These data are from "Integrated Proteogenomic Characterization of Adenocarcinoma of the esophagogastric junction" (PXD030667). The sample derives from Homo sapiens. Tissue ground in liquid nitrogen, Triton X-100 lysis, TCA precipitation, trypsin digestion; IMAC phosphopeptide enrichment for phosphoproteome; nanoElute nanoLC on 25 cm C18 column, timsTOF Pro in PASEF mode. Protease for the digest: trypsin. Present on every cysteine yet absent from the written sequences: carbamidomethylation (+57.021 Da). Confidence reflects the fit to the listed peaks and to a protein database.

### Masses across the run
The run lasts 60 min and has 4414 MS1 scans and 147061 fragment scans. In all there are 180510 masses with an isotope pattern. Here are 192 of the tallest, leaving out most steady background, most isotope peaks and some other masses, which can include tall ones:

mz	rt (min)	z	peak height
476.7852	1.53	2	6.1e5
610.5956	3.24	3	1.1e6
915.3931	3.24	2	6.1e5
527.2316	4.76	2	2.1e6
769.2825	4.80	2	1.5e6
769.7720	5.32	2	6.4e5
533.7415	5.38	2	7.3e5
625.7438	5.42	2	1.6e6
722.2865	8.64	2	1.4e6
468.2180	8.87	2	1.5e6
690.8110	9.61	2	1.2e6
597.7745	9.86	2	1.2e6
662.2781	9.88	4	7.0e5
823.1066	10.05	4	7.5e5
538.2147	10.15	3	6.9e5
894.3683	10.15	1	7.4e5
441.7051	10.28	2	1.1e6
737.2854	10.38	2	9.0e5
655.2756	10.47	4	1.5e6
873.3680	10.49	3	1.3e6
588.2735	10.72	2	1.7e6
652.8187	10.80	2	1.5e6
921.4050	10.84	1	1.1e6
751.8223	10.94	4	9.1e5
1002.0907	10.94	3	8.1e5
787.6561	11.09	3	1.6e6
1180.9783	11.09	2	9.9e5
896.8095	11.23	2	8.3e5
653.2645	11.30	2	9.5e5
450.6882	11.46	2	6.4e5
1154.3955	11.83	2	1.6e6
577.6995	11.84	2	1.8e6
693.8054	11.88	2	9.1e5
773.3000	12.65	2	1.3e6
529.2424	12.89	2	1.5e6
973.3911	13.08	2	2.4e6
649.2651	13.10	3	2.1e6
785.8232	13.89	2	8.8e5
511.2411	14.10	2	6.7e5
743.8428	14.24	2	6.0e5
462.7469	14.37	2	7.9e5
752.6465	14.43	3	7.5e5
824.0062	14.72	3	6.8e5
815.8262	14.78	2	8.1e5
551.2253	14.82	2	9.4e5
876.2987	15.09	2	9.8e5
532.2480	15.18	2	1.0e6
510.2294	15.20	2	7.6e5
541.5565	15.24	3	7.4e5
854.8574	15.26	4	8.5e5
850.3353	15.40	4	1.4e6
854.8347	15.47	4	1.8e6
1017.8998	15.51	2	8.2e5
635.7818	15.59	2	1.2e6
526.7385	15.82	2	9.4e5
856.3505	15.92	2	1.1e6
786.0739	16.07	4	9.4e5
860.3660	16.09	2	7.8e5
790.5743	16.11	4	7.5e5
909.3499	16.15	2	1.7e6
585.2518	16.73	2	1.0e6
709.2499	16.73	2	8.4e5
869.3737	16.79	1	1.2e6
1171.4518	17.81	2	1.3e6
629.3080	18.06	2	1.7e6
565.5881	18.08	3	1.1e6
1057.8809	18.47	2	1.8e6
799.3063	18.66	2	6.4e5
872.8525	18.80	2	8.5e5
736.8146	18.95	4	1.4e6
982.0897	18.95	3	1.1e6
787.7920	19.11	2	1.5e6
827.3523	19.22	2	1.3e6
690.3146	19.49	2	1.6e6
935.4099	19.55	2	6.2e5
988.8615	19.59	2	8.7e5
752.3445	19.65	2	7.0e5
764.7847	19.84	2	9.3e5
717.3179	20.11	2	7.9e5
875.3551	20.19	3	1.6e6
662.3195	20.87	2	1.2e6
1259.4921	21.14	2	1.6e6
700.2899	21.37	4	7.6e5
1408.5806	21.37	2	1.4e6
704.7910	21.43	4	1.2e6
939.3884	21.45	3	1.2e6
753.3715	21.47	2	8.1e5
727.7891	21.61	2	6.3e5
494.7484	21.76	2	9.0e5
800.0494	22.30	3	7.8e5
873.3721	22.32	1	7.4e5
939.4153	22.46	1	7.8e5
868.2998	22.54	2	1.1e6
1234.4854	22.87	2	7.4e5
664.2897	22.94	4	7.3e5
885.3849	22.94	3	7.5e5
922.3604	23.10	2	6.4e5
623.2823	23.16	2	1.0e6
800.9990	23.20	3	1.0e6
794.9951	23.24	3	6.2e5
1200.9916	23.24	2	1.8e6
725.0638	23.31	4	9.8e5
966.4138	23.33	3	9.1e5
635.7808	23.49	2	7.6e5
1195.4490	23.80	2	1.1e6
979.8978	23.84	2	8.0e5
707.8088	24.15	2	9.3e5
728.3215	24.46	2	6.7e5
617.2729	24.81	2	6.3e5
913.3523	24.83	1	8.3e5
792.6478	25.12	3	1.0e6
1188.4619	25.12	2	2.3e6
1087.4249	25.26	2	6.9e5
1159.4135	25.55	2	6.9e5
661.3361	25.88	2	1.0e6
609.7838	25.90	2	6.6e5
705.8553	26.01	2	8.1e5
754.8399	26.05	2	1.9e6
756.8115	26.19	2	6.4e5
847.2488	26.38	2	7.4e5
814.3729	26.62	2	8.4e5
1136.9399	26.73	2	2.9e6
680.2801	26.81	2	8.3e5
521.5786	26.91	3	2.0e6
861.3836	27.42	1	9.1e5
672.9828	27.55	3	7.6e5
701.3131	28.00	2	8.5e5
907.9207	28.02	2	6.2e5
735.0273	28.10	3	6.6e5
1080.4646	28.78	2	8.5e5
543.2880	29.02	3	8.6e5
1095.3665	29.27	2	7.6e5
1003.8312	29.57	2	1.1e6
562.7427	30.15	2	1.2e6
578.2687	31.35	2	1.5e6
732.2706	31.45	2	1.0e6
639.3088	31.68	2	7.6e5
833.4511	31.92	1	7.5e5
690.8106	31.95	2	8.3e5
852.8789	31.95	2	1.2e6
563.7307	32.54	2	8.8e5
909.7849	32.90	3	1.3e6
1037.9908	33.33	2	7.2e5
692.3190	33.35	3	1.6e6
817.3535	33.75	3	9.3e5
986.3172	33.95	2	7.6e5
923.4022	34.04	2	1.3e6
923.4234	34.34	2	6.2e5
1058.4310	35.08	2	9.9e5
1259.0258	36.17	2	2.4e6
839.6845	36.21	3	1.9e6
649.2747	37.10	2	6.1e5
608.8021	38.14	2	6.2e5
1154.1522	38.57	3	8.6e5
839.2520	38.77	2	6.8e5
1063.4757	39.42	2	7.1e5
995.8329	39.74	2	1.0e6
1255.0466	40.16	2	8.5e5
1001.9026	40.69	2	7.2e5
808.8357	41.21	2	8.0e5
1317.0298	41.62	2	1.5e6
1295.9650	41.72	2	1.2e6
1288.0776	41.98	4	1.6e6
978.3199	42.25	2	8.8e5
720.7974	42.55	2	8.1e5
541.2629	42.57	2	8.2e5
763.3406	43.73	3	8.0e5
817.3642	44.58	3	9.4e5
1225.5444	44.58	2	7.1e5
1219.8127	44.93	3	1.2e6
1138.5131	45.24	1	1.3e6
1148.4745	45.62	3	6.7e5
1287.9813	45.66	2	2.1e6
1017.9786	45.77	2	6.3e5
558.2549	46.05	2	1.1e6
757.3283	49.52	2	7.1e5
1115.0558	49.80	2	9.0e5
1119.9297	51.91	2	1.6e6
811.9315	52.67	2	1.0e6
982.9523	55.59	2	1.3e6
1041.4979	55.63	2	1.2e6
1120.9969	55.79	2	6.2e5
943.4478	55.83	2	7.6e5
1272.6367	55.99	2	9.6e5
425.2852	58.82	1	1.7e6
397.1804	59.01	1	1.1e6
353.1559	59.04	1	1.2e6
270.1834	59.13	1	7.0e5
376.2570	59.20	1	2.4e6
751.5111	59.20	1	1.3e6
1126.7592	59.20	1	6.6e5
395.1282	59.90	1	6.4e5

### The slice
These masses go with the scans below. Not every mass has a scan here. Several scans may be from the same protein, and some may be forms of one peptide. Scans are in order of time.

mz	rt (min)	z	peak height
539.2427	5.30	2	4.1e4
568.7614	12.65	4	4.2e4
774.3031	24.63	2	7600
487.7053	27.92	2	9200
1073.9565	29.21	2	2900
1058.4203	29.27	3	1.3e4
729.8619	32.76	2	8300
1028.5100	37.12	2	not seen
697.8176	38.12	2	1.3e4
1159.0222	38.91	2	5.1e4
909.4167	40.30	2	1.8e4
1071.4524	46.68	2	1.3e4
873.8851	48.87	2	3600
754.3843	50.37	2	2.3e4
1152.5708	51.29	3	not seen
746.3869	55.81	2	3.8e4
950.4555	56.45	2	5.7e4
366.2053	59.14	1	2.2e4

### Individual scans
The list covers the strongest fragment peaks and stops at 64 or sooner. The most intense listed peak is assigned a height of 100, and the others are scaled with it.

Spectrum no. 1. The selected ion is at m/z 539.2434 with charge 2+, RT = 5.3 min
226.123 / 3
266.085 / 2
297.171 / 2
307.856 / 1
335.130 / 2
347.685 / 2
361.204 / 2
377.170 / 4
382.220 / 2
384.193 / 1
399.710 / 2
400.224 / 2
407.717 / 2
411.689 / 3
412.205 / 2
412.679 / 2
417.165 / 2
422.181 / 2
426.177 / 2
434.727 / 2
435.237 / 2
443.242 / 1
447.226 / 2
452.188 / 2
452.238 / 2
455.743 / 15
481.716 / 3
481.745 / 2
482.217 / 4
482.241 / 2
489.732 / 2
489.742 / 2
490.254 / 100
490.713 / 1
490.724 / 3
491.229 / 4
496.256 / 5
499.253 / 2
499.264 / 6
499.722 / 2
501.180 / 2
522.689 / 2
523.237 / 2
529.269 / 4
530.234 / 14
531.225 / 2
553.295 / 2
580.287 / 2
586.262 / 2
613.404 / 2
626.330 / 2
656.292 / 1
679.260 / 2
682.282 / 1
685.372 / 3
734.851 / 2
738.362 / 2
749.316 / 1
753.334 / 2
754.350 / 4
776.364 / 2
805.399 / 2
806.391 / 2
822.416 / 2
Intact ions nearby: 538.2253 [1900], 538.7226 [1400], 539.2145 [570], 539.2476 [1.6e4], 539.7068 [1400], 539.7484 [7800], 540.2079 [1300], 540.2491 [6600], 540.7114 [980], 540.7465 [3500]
Marked peaks: 490.254 = precursor-H3PO4++, 455.743 = y7++, 530.234 = precursor-H2O++, 529.269 = y4, 226.123 = b4-H3PO4++, 685.372 = y5, 580.287 = b5-H3PO4, 447.226 = y7-NH3++, 452.188 = b7++, 400.224 = y3, 382.220 = y3-H2O, 805.399 = b7-H3PO4
Candidate peptides:
- S[Phospho]PQREPQR	98%

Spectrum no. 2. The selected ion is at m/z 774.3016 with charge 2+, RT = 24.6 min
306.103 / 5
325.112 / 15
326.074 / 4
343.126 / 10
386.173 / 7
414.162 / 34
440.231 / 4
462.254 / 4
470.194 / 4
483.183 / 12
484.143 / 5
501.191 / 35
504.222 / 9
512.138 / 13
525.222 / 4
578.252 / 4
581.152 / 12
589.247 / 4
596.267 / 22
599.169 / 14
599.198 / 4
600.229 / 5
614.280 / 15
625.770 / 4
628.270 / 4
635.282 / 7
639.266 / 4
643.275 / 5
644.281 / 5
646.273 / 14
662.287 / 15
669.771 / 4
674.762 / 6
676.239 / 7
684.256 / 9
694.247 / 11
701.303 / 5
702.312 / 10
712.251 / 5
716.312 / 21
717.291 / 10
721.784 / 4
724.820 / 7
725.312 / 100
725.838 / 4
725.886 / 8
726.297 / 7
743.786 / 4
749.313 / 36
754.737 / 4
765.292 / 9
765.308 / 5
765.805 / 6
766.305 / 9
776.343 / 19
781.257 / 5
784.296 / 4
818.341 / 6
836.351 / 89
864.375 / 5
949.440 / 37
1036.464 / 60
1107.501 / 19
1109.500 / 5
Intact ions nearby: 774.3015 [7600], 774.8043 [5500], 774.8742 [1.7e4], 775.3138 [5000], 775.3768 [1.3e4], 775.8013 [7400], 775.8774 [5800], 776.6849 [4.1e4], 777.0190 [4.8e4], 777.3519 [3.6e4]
Marked peaks: 725.312 = precursor-H3PO4++, 836.351 = y8, 1036.464 = y10, 949.440 = y9, 749.313 = y7, 501.191 = b6-H3PO4, 414.162 = b5-H3PO4, 1107.501 = y11, 662.287 = y6, 614.280 = b7-H3PO4, 599.169 = b6, 646.273 = y13-H3PO4++, 512.138 = b5, 581.152 = b6-H2O, 694.247 = b7-H2O, 343.126 = b4-H3PO4, 765.292 = precursor-H2O++, 684.256 = a7, 504.222 = y4, 674.762 = b14-H2O++, 818.341 = y8-H2O, 484.143 = a5, 644.281 = y6-H2O, 701.303 = b8-H3PO4, 712.251 = b7, 721.784 = y14-H2O++, 326.074 = b3
Candidate peptides:
- SAS[Phospho]DASISSGTHGQY	80%
- S[Phospho]ASDASISSGTHGQY	20%

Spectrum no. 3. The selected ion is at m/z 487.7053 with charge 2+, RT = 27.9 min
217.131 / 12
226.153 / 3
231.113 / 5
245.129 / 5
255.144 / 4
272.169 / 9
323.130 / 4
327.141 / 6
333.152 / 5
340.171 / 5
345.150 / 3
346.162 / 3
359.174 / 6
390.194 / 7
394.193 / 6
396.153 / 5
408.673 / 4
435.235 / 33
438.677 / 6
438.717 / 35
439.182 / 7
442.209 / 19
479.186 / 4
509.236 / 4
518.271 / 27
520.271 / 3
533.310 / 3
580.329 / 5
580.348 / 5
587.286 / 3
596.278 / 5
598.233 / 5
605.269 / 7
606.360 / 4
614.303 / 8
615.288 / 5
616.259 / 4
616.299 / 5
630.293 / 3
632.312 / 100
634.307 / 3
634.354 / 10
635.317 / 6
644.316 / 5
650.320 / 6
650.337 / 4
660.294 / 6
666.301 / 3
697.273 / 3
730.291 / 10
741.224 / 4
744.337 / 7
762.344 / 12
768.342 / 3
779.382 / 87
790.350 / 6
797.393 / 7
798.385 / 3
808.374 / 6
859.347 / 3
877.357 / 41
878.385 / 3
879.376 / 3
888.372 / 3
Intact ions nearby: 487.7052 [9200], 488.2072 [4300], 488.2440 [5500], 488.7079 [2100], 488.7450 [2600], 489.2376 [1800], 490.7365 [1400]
Marked peaks: 632.312 = y5-H3PO4, 779.382 = y6-H3PO4, 877.357 = y6, 438.717 = precursor-H3PO4++, 435.235 = y3, 518.271 = y4-H3PO4, 442.209 = b4-H3PO4, 217.131 = a2, 730.291 = y5, 272.169 = y2, 390.194 = y6-H3PO4++, 439.182 = y6++, 605.269 = b5-H3PO4, 359.174 = b3, 245.129 = b2, 598.233 = y4-H2O, 255.144 = y2-NH3, 616.259 = y4, 859.347 = y6-H2O
Candidate peptides:
- PFNT[Phospho]YPR	99%

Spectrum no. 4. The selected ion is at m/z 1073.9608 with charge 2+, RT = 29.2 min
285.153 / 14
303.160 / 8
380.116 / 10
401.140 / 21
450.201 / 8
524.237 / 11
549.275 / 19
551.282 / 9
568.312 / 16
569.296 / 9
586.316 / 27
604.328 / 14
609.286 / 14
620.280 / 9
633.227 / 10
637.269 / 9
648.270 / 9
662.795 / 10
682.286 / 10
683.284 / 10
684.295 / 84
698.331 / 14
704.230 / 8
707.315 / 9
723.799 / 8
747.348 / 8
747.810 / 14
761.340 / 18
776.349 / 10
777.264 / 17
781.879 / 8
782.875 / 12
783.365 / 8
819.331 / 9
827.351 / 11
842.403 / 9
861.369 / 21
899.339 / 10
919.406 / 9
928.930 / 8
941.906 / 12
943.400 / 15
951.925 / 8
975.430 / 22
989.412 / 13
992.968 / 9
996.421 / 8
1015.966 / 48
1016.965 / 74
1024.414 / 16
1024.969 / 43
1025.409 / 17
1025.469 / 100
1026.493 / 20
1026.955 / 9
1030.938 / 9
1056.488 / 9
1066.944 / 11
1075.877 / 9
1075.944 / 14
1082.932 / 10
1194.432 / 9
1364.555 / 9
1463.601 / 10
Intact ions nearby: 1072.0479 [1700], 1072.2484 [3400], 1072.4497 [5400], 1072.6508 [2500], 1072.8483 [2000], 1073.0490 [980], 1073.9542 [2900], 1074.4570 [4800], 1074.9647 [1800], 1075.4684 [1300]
Marked peaks: 1025.469 = precursor-H3PO4++ M+1, 684.295 = y6, 1024.969 = precursor-H3PO4++, 586.316 = y6-H3PO4, 401.140 = y3, 861.369 = b8, 943.400 = y8, 941.906 = y18++, 1463.601 = b14, 1364.555 = b13, 723.799 = b14-NH3++, 951.925 = b19-H3PO4++, 783.365 = y7
Candidate peptides:
- TYDSGIHSGANTCVPSVSS[Phospho]K	40%
- TYDSGIHSGANTCVPSVS[Phospho]SK	30%
- something else	30%

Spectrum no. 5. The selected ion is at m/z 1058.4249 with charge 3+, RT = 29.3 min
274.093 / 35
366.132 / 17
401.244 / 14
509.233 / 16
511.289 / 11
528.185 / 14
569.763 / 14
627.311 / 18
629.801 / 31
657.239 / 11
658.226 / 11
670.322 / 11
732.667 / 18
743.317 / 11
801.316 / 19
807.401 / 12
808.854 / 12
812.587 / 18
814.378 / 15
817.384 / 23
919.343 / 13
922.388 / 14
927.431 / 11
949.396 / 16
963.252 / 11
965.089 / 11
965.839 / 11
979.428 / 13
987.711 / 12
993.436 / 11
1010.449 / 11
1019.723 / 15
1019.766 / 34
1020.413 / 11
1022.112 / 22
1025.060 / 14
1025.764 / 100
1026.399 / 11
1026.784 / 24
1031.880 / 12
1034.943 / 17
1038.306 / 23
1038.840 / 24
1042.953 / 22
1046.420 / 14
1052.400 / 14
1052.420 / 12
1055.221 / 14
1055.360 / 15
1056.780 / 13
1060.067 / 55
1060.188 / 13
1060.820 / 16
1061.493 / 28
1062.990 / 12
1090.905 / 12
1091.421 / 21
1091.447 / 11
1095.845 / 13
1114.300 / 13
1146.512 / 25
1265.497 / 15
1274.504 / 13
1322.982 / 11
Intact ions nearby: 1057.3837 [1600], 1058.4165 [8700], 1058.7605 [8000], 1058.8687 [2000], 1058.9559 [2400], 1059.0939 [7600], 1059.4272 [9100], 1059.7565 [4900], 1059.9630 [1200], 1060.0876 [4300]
Marked peaks: -
Candidate peptides: no confident match

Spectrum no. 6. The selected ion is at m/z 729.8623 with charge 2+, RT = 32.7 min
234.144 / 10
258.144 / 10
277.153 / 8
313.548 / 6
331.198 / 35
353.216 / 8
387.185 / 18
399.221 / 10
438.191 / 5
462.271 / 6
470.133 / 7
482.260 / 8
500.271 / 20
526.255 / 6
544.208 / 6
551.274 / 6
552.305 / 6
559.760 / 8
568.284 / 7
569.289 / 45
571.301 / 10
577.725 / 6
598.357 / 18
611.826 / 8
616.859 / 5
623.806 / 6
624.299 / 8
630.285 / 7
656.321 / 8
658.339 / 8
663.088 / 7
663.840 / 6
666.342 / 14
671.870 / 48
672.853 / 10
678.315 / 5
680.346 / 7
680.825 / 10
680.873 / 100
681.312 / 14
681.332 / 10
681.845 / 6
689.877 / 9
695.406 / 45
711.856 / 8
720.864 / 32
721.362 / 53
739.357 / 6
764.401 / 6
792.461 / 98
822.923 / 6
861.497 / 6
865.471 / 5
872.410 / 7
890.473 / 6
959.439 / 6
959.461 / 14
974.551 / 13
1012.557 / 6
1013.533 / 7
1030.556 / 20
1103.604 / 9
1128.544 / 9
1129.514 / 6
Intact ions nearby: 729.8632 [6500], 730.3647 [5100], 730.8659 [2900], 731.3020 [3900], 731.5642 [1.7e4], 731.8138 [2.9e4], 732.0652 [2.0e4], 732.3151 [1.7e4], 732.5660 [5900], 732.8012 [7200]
Marked peaks: 680.873 = precursor-H3PO4++, 792.461 = y8, 721.362 = precursor-NH3++, 569.289 = b5-H3PO4, 695.406 = y7, 331.198 = y3, 720.864 = precursor-H2O++, 1030.556 = b10-H3PO4, 500.271 = b4, 387.185 = b3, 598.357 = y6, 666.342 = b6-H3PO4, 959.461 = y9, 258.144 = b2, 234.144 = y2, 1103.604 = y11-H3PO4, 1128.544 = b10, 482.260 = b4-H2O, 552.305 = y11-H3PO4++, 462.271 = int. PPPGL
Candidate peptides:
- EKELS[Phospho]PPPGLPSK	99%

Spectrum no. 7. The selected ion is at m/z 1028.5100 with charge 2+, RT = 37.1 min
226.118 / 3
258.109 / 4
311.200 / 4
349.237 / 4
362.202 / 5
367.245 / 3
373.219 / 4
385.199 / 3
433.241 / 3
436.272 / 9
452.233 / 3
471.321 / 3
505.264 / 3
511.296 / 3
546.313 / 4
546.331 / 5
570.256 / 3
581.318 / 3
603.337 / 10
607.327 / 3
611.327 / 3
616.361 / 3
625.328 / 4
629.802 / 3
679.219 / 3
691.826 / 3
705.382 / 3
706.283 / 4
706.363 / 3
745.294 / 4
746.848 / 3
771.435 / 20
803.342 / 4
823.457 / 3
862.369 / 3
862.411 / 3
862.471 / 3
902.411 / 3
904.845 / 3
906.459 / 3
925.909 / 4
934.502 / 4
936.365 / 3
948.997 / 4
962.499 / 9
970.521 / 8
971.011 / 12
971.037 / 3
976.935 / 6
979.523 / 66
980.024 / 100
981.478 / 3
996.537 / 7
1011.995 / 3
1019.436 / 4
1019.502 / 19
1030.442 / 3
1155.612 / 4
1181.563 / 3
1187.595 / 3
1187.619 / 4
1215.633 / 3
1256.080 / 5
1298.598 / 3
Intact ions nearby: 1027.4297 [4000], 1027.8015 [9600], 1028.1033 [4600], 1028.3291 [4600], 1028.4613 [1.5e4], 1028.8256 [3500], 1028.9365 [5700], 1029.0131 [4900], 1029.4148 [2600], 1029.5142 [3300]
Marked peaks: 980.024 = precursor-H3PO4++ M+1, 979.523 = precursor-H3PO4++, 771.435 = y9, 1019.502 = precursor-H2O++, 603.337 = y7, 436.272 = b4-H3PO4, 962.499 = b10-H3PO4, 996.537 = y11, 546.331 = y6, 362.202 = y4, 349.237 = b3-H2O, 1187.619 = b12-H3PO4, 803.342 = b7, 367.245 = b3, 906.459 = b20-H3PO4++, 746.848 = b15-H2O++, 902.411 = b8, 226.118 = int. PQ, 570.256 = b11-H2O++, 433.241 = y5, 691.826 = b13++
Candidate peptides:
- RPLS[Phospho]GPDVGTPQPAGLASGAK	85%
- RPLSGPDVGT[Phospho]PQPAGLASGAK	15%

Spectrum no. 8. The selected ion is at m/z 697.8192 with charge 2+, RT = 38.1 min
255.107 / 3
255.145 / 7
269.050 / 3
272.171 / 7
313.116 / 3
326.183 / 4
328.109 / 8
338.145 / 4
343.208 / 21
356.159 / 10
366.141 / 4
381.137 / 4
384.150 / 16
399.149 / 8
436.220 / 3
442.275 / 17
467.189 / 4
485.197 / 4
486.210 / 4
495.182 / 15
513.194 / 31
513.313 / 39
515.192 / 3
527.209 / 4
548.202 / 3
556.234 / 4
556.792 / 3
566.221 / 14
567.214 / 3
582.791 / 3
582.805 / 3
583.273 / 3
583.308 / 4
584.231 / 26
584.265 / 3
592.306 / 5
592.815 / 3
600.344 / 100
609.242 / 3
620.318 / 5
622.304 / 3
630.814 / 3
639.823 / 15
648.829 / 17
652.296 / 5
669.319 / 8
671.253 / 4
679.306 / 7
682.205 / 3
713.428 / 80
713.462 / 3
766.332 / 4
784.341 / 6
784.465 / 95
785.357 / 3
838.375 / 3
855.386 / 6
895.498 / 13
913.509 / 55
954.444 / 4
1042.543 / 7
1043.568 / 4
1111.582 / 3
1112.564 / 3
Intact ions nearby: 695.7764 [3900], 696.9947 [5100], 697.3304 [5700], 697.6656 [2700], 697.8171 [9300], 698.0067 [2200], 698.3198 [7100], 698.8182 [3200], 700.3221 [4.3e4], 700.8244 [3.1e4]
Marked peaks: 600.344 = y6, 784.465 = y8, 713.428 = y7, 913.509 = y9, 513.313 = y5, 513.194 = b6-H3PO4, 584.231 = b7-H3PO4, 343.208 = y3, 648.829 = precursor-H3PO4++, 442.275 = y4, 384.150 = b5-H3PO4, 895.498 = y9-H2O, 272.171 = y2, 1042.543 = y10, 255.145 = y2-NH3, 855.386 = b10-H3PO4, 784.341 = b9-H3PO4, 620.318 = y13-H3PO4++, 954.444 = b11-H3PO4, 326.183 = y3-NH3, 255.107 = b4-H3PO4, 682.205 = b7
Candidate peptides:
- GGAS[Phospho]EEALSAVAPR	99%

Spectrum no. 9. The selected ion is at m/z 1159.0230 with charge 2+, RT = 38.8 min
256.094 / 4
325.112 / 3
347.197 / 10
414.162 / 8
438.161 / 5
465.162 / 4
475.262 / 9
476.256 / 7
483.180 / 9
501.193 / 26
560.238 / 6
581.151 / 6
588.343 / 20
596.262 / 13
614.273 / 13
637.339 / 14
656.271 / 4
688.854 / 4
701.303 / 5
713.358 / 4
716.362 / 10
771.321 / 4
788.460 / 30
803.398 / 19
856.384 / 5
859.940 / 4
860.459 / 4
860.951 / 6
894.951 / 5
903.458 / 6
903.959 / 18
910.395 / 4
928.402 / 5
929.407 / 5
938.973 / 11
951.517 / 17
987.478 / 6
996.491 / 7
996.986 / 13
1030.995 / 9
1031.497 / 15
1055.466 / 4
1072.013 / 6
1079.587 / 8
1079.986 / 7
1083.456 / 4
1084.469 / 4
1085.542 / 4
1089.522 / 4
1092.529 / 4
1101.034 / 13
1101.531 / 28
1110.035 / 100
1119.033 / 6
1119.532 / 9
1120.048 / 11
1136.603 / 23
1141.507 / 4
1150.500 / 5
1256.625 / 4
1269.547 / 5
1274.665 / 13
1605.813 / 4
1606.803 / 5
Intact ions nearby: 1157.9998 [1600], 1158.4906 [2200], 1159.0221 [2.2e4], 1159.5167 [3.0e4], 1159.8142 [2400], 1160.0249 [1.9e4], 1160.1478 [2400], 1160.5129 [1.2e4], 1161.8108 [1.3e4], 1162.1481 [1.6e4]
Marked peaks: 1110.035 = precursor-H3PO4++, 788.460 = y7, 501.193 = b6-H3PO4, 1136.603 = y10, 588.343 = y5, 803.398 = y15++, 951.517 = y8, 1031.497 = y20-H3PO4++ M+1, 637.339 = y11++, 614.273 = b7-H3PO4, 996.986 = y19++ M+1, 938.973 = y18++, 716.362 = y13++, 347.197 = y3, 475.262 = y4, 1030.995 = y20-H3PO4++, 414.162 = b5-H3PO4, 1079.587 = y9, 996.491 = y19++, 1079.986 = y20++, 903.458 = y17++, 581.151 = b6-H2O, 1606.803 = y15 M+1, 701.303 = b8-H3PO4, 1150.500 = precursor-NH3++, 894.951 = y17-NH3++, 859.940 = y16++, 1084.469 = b12-H3PO4 M+1, 1256.625 = y11-NH3, 1605.813 = y15, 1083.456 = b12-H3PO4
Candidate peptides:
- SAS[Phospho]DASISSGTHGQYSILQTAR	95%

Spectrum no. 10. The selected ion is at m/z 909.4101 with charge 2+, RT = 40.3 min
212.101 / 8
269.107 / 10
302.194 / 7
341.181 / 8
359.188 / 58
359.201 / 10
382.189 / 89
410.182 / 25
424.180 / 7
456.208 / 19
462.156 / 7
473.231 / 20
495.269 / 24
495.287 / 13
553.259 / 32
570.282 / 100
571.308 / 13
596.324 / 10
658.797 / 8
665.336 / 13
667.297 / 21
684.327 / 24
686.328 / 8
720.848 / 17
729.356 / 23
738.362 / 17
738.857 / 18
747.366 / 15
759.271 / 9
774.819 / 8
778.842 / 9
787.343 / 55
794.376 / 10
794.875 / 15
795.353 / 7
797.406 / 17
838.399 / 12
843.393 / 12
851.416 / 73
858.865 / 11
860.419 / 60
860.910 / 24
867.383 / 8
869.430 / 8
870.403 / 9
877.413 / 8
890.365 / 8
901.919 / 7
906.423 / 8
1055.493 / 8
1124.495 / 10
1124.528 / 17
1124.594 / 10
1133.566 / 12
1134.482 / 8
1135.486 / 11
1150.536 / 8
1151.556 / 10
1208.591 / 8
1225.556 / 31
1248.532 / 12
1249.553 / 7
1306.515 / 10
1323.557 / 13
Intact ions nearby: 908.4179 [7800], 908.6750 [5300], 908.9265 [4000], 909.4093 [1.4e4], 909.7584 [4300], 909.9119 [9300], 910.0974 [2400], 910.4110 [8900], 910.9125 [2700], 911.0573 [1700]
Marked peaks: 570.282 = y5, 382.189 = b3, 860.419 = precursor-H3PO4++, 359.188 = y3, 787.343 = y13++, 553.259 = y5-NH3, 1225.556 = y11-H3PO4, 684.327 = y6, 495.269 = b4, 667.297 = y6-NH3, 473.231 = y4, 456.208 = y4-NH3, 738.857 = y13-H3PO4++ M+1, 797.406 = y7, 738.362 = y13-H3PO4++, 1124.528 = y10-H3PO4, 665.336 = b6-H3PO4, 1323.557 = y11, 1248.532 = b10, 1135.486 = b9 M+1, 596.324 = b5, 794.376 = b7-H3PO4, 269.107 = int. MH, 1306.515 = y11-NH3, 778.842 = b13++, 1150.536 = b10-H3PO4, 1134.482 = b9, 1055.493 = y9, 212.101 = int. NP, 341.181 = y3-H2O, 424.180 = int. PNPD
Candidate peptides:
- LMHLTS[Phospho]EELNPNPDK	98%

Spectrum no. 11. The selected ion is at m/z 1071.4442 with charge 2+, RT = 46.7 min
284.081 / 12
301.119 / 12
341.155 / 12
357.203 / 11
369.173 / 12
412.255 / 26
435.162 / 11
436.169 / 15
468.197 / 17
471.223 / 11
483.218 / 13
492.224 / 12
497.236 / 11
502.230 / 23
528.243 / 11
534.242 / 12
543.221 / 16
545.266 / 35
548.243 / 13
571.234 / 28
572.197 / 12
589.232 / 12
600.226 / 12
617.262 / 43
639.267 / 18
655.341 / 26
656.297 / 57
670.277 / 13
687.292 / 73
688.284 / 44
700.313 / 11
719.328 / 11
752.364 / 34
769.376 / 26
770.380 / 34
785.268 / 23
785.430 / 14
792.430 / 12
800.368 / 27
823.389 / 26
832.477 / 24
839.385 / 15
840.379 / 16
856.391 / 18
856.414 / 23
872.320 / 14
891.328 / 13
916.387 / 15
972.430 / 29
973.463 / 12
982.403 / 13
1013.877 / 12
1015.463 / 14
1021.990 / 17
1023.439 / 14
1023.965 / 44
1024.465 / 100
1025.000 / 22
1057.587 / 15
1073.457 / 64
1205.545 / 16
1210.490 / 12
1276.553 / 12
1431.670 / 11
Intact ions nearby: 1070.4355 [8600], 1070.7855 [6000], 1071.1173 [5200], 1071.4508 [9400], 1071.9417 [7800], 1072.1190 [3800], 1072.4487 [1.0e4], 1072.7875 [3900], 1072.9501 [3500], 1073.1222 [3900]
Marked peaks: 687.292 = y7-H3PO4, 1073.457 = y11-H3PO4, 656.297 = b6, 752.364 = b7-NH3, 972.430 = y10-H3PO4, 800.368 = y8-H3PO4, 769.376 = b7, 785.268 = y7, 856.414 = b8, 639.267 = b6-NH3, 839.385 = b8-NH3, 471.223 = b4, 528.243 = b5
Candidate peptides:
- NLQDGQISDTGDLGEDIAS[Phospho]N	90%

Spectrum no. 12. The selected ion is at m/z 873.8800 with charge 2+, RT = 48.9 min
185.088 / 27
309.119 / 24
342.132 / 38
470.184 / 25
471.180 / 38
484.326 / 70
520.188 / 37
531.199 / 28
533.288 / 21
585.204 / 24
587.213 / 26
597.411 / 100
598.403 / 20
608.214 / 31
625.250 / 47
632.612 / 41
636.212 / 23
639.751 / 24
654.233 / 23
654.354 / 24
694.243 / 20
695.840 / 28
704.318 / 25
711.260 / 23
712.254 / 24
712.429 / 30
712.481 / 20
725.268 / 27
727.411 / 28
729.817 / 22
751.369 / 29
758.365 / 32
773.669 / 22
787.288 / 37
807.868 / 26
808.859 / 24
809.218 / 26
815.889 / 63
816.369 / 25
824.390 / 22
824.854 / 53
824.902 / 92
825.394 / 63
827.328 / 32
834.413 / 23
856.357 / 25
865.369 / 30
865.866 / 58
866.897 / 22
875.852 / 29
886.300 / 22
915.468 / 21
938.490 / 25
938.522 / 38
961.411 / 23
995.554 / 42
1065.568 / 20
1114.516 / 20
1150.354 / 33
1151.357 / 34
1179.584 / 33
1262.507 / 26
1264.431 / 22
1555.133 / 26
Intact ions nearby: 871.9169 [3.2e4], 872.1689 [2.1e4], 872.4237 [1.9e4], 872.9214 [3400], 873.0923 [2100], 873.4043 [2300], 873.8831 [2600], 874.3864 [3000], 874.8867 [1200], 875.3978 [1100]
Marked peaks: 597.411 = y5, 824.902 = precursor-H3PO4++, 484.326 = y4, 865.866 = precursor-NH3++ M+1, 995.554 = y9, 342.132 = b3, 938.522 = y8, 1151.357 = b10 M+1, 1150.354 = b10, 1179.584 = y11-H3PO4, 865.369 = precursor-NH3++, 712.429 = y6, 1262.507 = b12-H3PO4, 807.868 = y14-NH3++, 470.184 = b4, 816.369 = y14++, 585.204 = b5, 711.260 = b7-H3PO4, 654.233 = b6-H3PO4
Candidate peptides:
- DPEQDS[Phospho]GPEDLPLVR	99%

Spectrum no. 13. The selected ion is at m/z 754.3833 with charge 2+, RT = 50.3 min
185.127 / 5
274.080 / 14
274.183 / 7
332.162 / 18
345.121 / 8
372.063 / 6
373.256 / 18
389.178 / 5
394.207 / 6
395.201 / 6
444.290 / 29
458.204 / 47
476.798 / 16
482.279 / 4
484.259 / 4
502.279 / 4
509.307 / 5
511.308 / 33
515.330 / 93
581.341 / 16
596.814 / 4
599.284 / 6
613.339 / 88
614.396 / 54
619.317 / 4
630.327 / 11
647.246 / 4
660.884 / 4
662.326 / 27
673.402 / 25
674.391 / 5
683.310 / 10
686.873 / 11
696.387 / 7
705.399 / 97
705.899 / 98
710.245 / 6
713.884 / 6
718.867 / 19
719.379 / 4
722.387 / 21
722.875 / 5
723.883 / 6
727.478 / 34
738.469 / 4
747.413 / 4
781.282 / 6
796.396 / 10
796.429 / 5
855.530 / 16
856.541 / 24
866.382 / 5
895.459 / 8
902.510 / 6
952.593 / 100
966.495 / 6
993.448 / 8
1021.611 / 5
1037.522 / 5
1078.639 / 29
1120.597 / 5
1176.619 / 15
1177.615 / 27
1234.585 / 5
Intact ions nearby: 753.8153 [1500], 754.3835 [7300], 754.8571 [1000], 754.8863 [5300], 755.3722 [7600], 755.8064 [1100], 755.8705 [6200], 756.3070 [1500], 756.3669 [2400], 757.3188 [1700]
Marked peaks: 952.593 = y9, 705.899 = precursor-H3PO4++ M+1, 705.399 = precursor-H3PO4++, 515.330 = y5, 613.339 = y12-H3PO4++, 614.396 = y6, 458.204 = b5-H3PO4, 727.478 = y7, 511.308 = y10-H3PO4++, 444.290 = y4, 1078.639 = y11-H3PO4, 662.326 = y12++, 722.387 = precursor-CH4SO++, 718.867 = y13++, 373.256 = y3, 332.162 = b3, 476.798 = y9++, 855.530 = y8, 1176.619 = y11, 630.327 = y12-CH4SO++, 796.396 = b8-H3PO4, 683.310 = b7-H3PO4, 993.448 = b9, 895.459 = b9-H3PO4, 274.183 = y2, 966.495 = b10-H3PO4, 781.282 = b7, 372.063 = int. M[Oxidation]GS[Phospho], 1021.611 = y10-H3PO4, 389.178 = b4, 509.307 = int. PQLVA, 1234.585 = b12, 185.127 = b2
Candidate peptides:
- ALM[Oxidation]GS[Phospho]PQLVAAVVR	99%

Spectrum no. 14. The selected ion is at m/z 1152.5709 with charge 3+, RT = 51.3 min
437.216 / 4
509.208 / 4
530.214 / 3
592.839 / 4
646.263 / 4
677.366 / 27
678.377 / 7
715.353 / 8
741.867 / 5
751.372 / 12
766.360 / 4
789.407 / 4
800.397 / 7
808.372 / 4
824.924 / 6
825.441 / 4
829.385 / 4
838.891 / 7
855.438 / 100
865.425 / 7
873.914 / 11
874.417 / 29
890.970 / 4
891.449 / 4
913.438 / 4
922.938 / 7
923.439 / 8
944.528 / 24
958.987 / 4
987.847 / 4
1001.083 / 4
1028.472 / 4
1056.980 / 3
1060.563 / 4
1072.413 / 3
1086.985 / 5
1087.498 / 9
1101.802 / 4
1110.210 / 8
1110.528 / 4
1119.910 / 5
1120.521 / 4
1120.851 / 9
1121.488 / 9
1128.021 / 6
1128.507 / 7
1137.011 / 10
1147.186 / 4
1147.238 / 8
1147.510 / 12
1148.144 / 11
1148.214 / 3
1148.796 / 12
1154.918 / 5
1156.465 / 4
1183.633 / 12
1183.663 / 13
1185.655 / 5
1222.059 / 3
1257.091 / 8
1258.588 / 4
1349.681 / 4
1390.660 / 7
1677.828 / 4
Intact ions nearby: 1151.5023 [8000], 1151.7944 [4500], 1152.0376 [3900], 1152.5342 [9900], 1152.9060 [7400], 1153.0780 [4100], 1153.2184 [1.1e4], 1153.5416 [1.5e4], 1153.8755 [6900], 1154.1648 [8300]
Marked peaks: 855.438 = y18++, 677.366 = y7, 944.528 = y10, 1183.663 = y13, 873.914 = b18++, 1137.011 = b23++, 1128.507 = b23-NH3++, 824.924 = b18-H3PO4++, 1128.021 = b23-H2O++, 1119.910 = precursor-H3PO4+++, 646.263 = b7, 913.438 = b19-H2O++, 890.970 = y19++, 789.407 = b17-H3PO4++, 829.385 = b17-H2O++
Candidate peptides:
- GAPS[Phospho]PGVLGPHASEPQLAPPACTPAAPAVPGPPGPR	50%
- GAPSPGVLGPHAS[Phospho]EPQLAPPACTPAAPAVPGPPGPR	10%
- something else	40%

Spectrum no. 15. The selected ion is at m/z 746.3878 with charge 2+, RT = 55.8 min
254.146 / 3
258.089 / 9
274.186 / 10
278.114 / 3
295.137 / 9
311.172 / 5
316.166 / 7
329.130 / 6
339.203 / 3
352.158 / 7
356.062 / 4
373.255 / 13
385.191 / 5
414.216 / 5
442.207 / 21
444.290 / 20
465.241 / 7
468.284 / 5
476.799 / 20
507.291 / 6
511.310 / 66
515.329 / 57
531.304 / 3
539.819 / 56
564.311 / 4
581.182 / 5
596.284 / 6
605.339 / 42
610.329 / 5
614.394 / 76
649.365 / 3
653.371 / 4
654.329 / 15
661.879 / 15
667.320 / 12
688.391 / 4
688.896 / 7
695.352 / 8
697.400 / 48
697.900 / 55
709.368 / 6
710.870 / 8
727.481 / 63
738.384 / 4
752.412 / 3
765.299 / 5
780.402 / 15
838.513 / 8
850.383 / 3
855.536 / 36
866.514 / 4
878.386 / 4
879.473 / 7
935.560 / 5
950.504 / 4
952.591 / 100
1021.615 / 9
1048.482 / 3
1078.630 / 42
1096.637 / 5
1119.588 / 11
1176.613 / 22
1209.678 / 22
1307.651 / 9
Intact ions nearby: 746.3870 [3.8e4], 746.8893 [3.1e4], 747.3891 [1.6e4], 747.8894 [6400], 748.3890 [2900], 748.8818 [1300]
Compared with scan 13, the neutral mass is about 15.99 Da lighter. Shared peaks include scan 13's y4, y5, y6, y7, y8, y9, y9++ and y11. Shifted by that mass, divided by the ion's charge: scan 13's b3 to 316.166, b7 to 765.299, y12++ to 654.329, y13++ to 710.870.
Marked peaks: 952.591 = y9, 614.394 = y6, 511.310 = y10-H3PO4++, 727.481 = y7, 515.329 = y5, 539.819 = y11-H3PO4++, 697.900 = precursor-H3PO4++ M+1, 697.400 = precursor-H3PO4++, 605.339 = y12-H3PO4++, 1078.630 = y11-H3PO4, 855.536 = y8, 1209.678 = y12-H3PO4, 1176.613 = y11, 442.207 = b5-H3PO4, 444.290 = y4, 476.799 = y9++, 654.329 = y12++, 661.879 = y13-H3PO4++, 780.402 = b8-H3PO4, 373.255 = y3, 667.320 = b7-H3PO4, 1119.588 = y10, 274.186 = y2, 1307.651 = y12, 1021.615 = y10-H3PO4, 710.870 = y13++, 838.513 = y8-NH3, 316.166 = b3, 879.473 = b9-H3PO4, 765.299 = b7, 935.560 = y9-NH3, 468.284 = y9-NH3++, 950.504 = b10-H3PO4, 878.386 = b8, 1048.482 = b10, 339.203 = int. PQL, 850.383 = a8
Candidate peptides:
- ALMGS[Phospho]PQLVAAVVR	99%

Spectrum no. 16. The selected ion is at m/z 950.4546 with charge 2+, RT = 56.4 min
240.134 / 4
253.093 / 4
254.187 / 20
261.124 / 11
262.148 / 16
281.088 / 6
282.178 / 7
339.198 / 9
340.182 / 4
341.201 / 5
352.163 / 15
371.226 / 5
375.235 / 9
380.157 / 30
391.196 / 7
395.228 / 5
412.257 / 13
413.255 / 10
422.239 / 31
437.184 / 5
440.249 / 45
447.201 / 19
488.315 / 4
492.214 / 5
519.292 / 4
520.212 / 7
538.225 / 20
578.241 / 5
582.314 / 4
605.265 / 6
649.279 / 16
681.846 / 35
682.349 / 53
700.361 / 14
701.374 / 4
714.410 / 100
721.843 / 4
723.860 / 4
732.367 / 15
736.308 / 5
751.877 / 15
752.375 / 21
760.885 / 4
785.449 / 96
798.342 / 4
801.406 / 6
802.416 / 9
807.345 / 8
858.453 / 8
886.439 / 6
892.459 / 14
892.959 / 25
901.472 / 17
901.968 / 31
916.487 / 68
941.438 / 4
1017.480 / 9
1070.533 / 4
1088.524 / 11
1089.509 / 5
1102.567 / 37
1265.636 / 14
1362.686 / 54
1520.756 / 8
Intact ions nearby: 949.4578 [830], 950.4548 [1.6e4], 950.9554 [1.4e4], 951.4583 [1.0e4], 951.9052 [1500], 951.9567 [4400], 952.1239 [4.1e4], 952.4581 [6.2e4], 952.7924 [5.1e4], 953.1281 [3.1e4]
Marked peaks: 714.410 = y6, 785.449 = y7, 916.487 = y8, 1362.686 = y11, 682.349 = y11++ M+1, 440.249 = b5-H3PO4, 1102.567 = y9, 681.846 = y11++, 901.968 = precursor-H3PO4++ M+1, 380.157 = b3, 752.375 = y13-NH3++, 538.225 = b5, 447.201 = int. PYW, 901.472 = precursor-H3PO4++, 262.148 = y2, 649.279 = int. PYWMA, 732.367 = y12++, 352.163 = a3, 751.877 = y13-H2O++, 1265.636 = y10, 700.361 = b7-H3PO4, 261.124 = int. PY, 1088.524 = b10-H3PO4, 375.235 = y3, 339.198 = b4-H3PO4, 1017.480 = b9-H3PO4, 1520.756 = y13, 858.453 = y15-NH3++, 282.178 = b3-H3PO4, 520.212 = b5-H2O, 801.406 = y14-H2O++, 886.439 = b8-H3PO4, 281.088 = b2, 371.226 = int. LVGT, 437.184 = b4, 578.241 = int. PYWM, 723.860 = y12-NH3++, 941.438 = precursor-H2O++, 253.093 = a2, 760.885 = y13++, 488.315 = y4, 798.342 = b7
Candidate peptides:
- S[Phospho]LVGTPYWMAPELISR	99%

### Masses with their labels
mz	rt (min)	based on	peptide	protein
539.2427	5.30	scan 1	S[Phospho]PQREPQR	PAK4
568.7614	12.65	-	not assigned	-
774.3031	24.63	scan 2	SAS[Phospho]DASISSGTHGQY (site uncertain)	SYNJ2
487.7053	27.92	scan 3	PFNT[Phospho]YPR	PAK4
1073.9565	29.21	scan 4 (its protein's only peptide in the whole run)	TYDSGIHSGANTCVPSVSS[Phospho]K (only a guess)	JUP, if the peptide is right (rests on one peptide)
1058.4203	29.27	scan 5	not assigned	-
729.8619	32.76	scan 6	EKELS[Phospho]PPPGLPSK	KIF21A
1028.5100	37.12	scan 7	RPLS[Phospho]GPDVGTPQPAGLASGAK (site uncertain)	PAK4
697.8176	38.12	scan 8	GGAS[Phospho]EEALSAVAPR	SYNJ2
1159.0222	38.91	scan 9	SAS[Phospho]DASISSGTHGQYSILQTAR	SYNJ2
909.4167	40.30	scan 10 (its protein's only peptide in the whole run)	LMHLTS[Phospho]EELNPNPDK	NUDCD1 (rests on one peptide)
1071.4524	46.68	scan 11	NLQDGQISDTGDLGEDIAS[Phospho]N	KIF21A
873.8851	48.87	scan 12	DPEQDS[Phospho]GPEDLPLVR	RB1
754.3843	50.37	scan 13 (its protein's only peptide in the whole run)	ALM[Oxidation]GS[Phospho]PQLVAAVVR	JUP (rests on one peptide)
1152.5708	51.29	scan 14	GAPS[Phospho]PGVLGPHASEPQLAPPACTPAAPAVPGPPGPR (uncertain)	PAK4, if the peptide is right
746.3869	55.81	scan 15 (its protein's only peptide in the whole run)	ALMGS[Phospho]PQLVAAVVR	JUP (rests on one peptide)
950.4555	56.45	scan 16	S[Phospho]LVGTPYWMAPELISR	PAK4
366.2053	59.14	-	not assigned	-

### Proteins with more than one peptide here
- Scans 1, 3, 7 and 16: 4 peptides of Serine/threonine-protein kinase PAK 4 (PAK4, O96013). These scans cover residues 178-198, 204-210, 291-298 and 474-489 of its 591 residues. Scan 14 may belong here too.
- Scans 2, 8 and 9: 3 peptides of Synaptojanin-2 (SYNJ2, O15056). These scans cover residues 1122-1143 and 1188-1201 of its 1496 residues.
- Scans 6 and 11: 2 peptides of Kinesin-like protein KIF21A (KIF21A, Q7Z4S6). These scans cover residues 1208-1220 and 1655-1674 of its 1674 residues.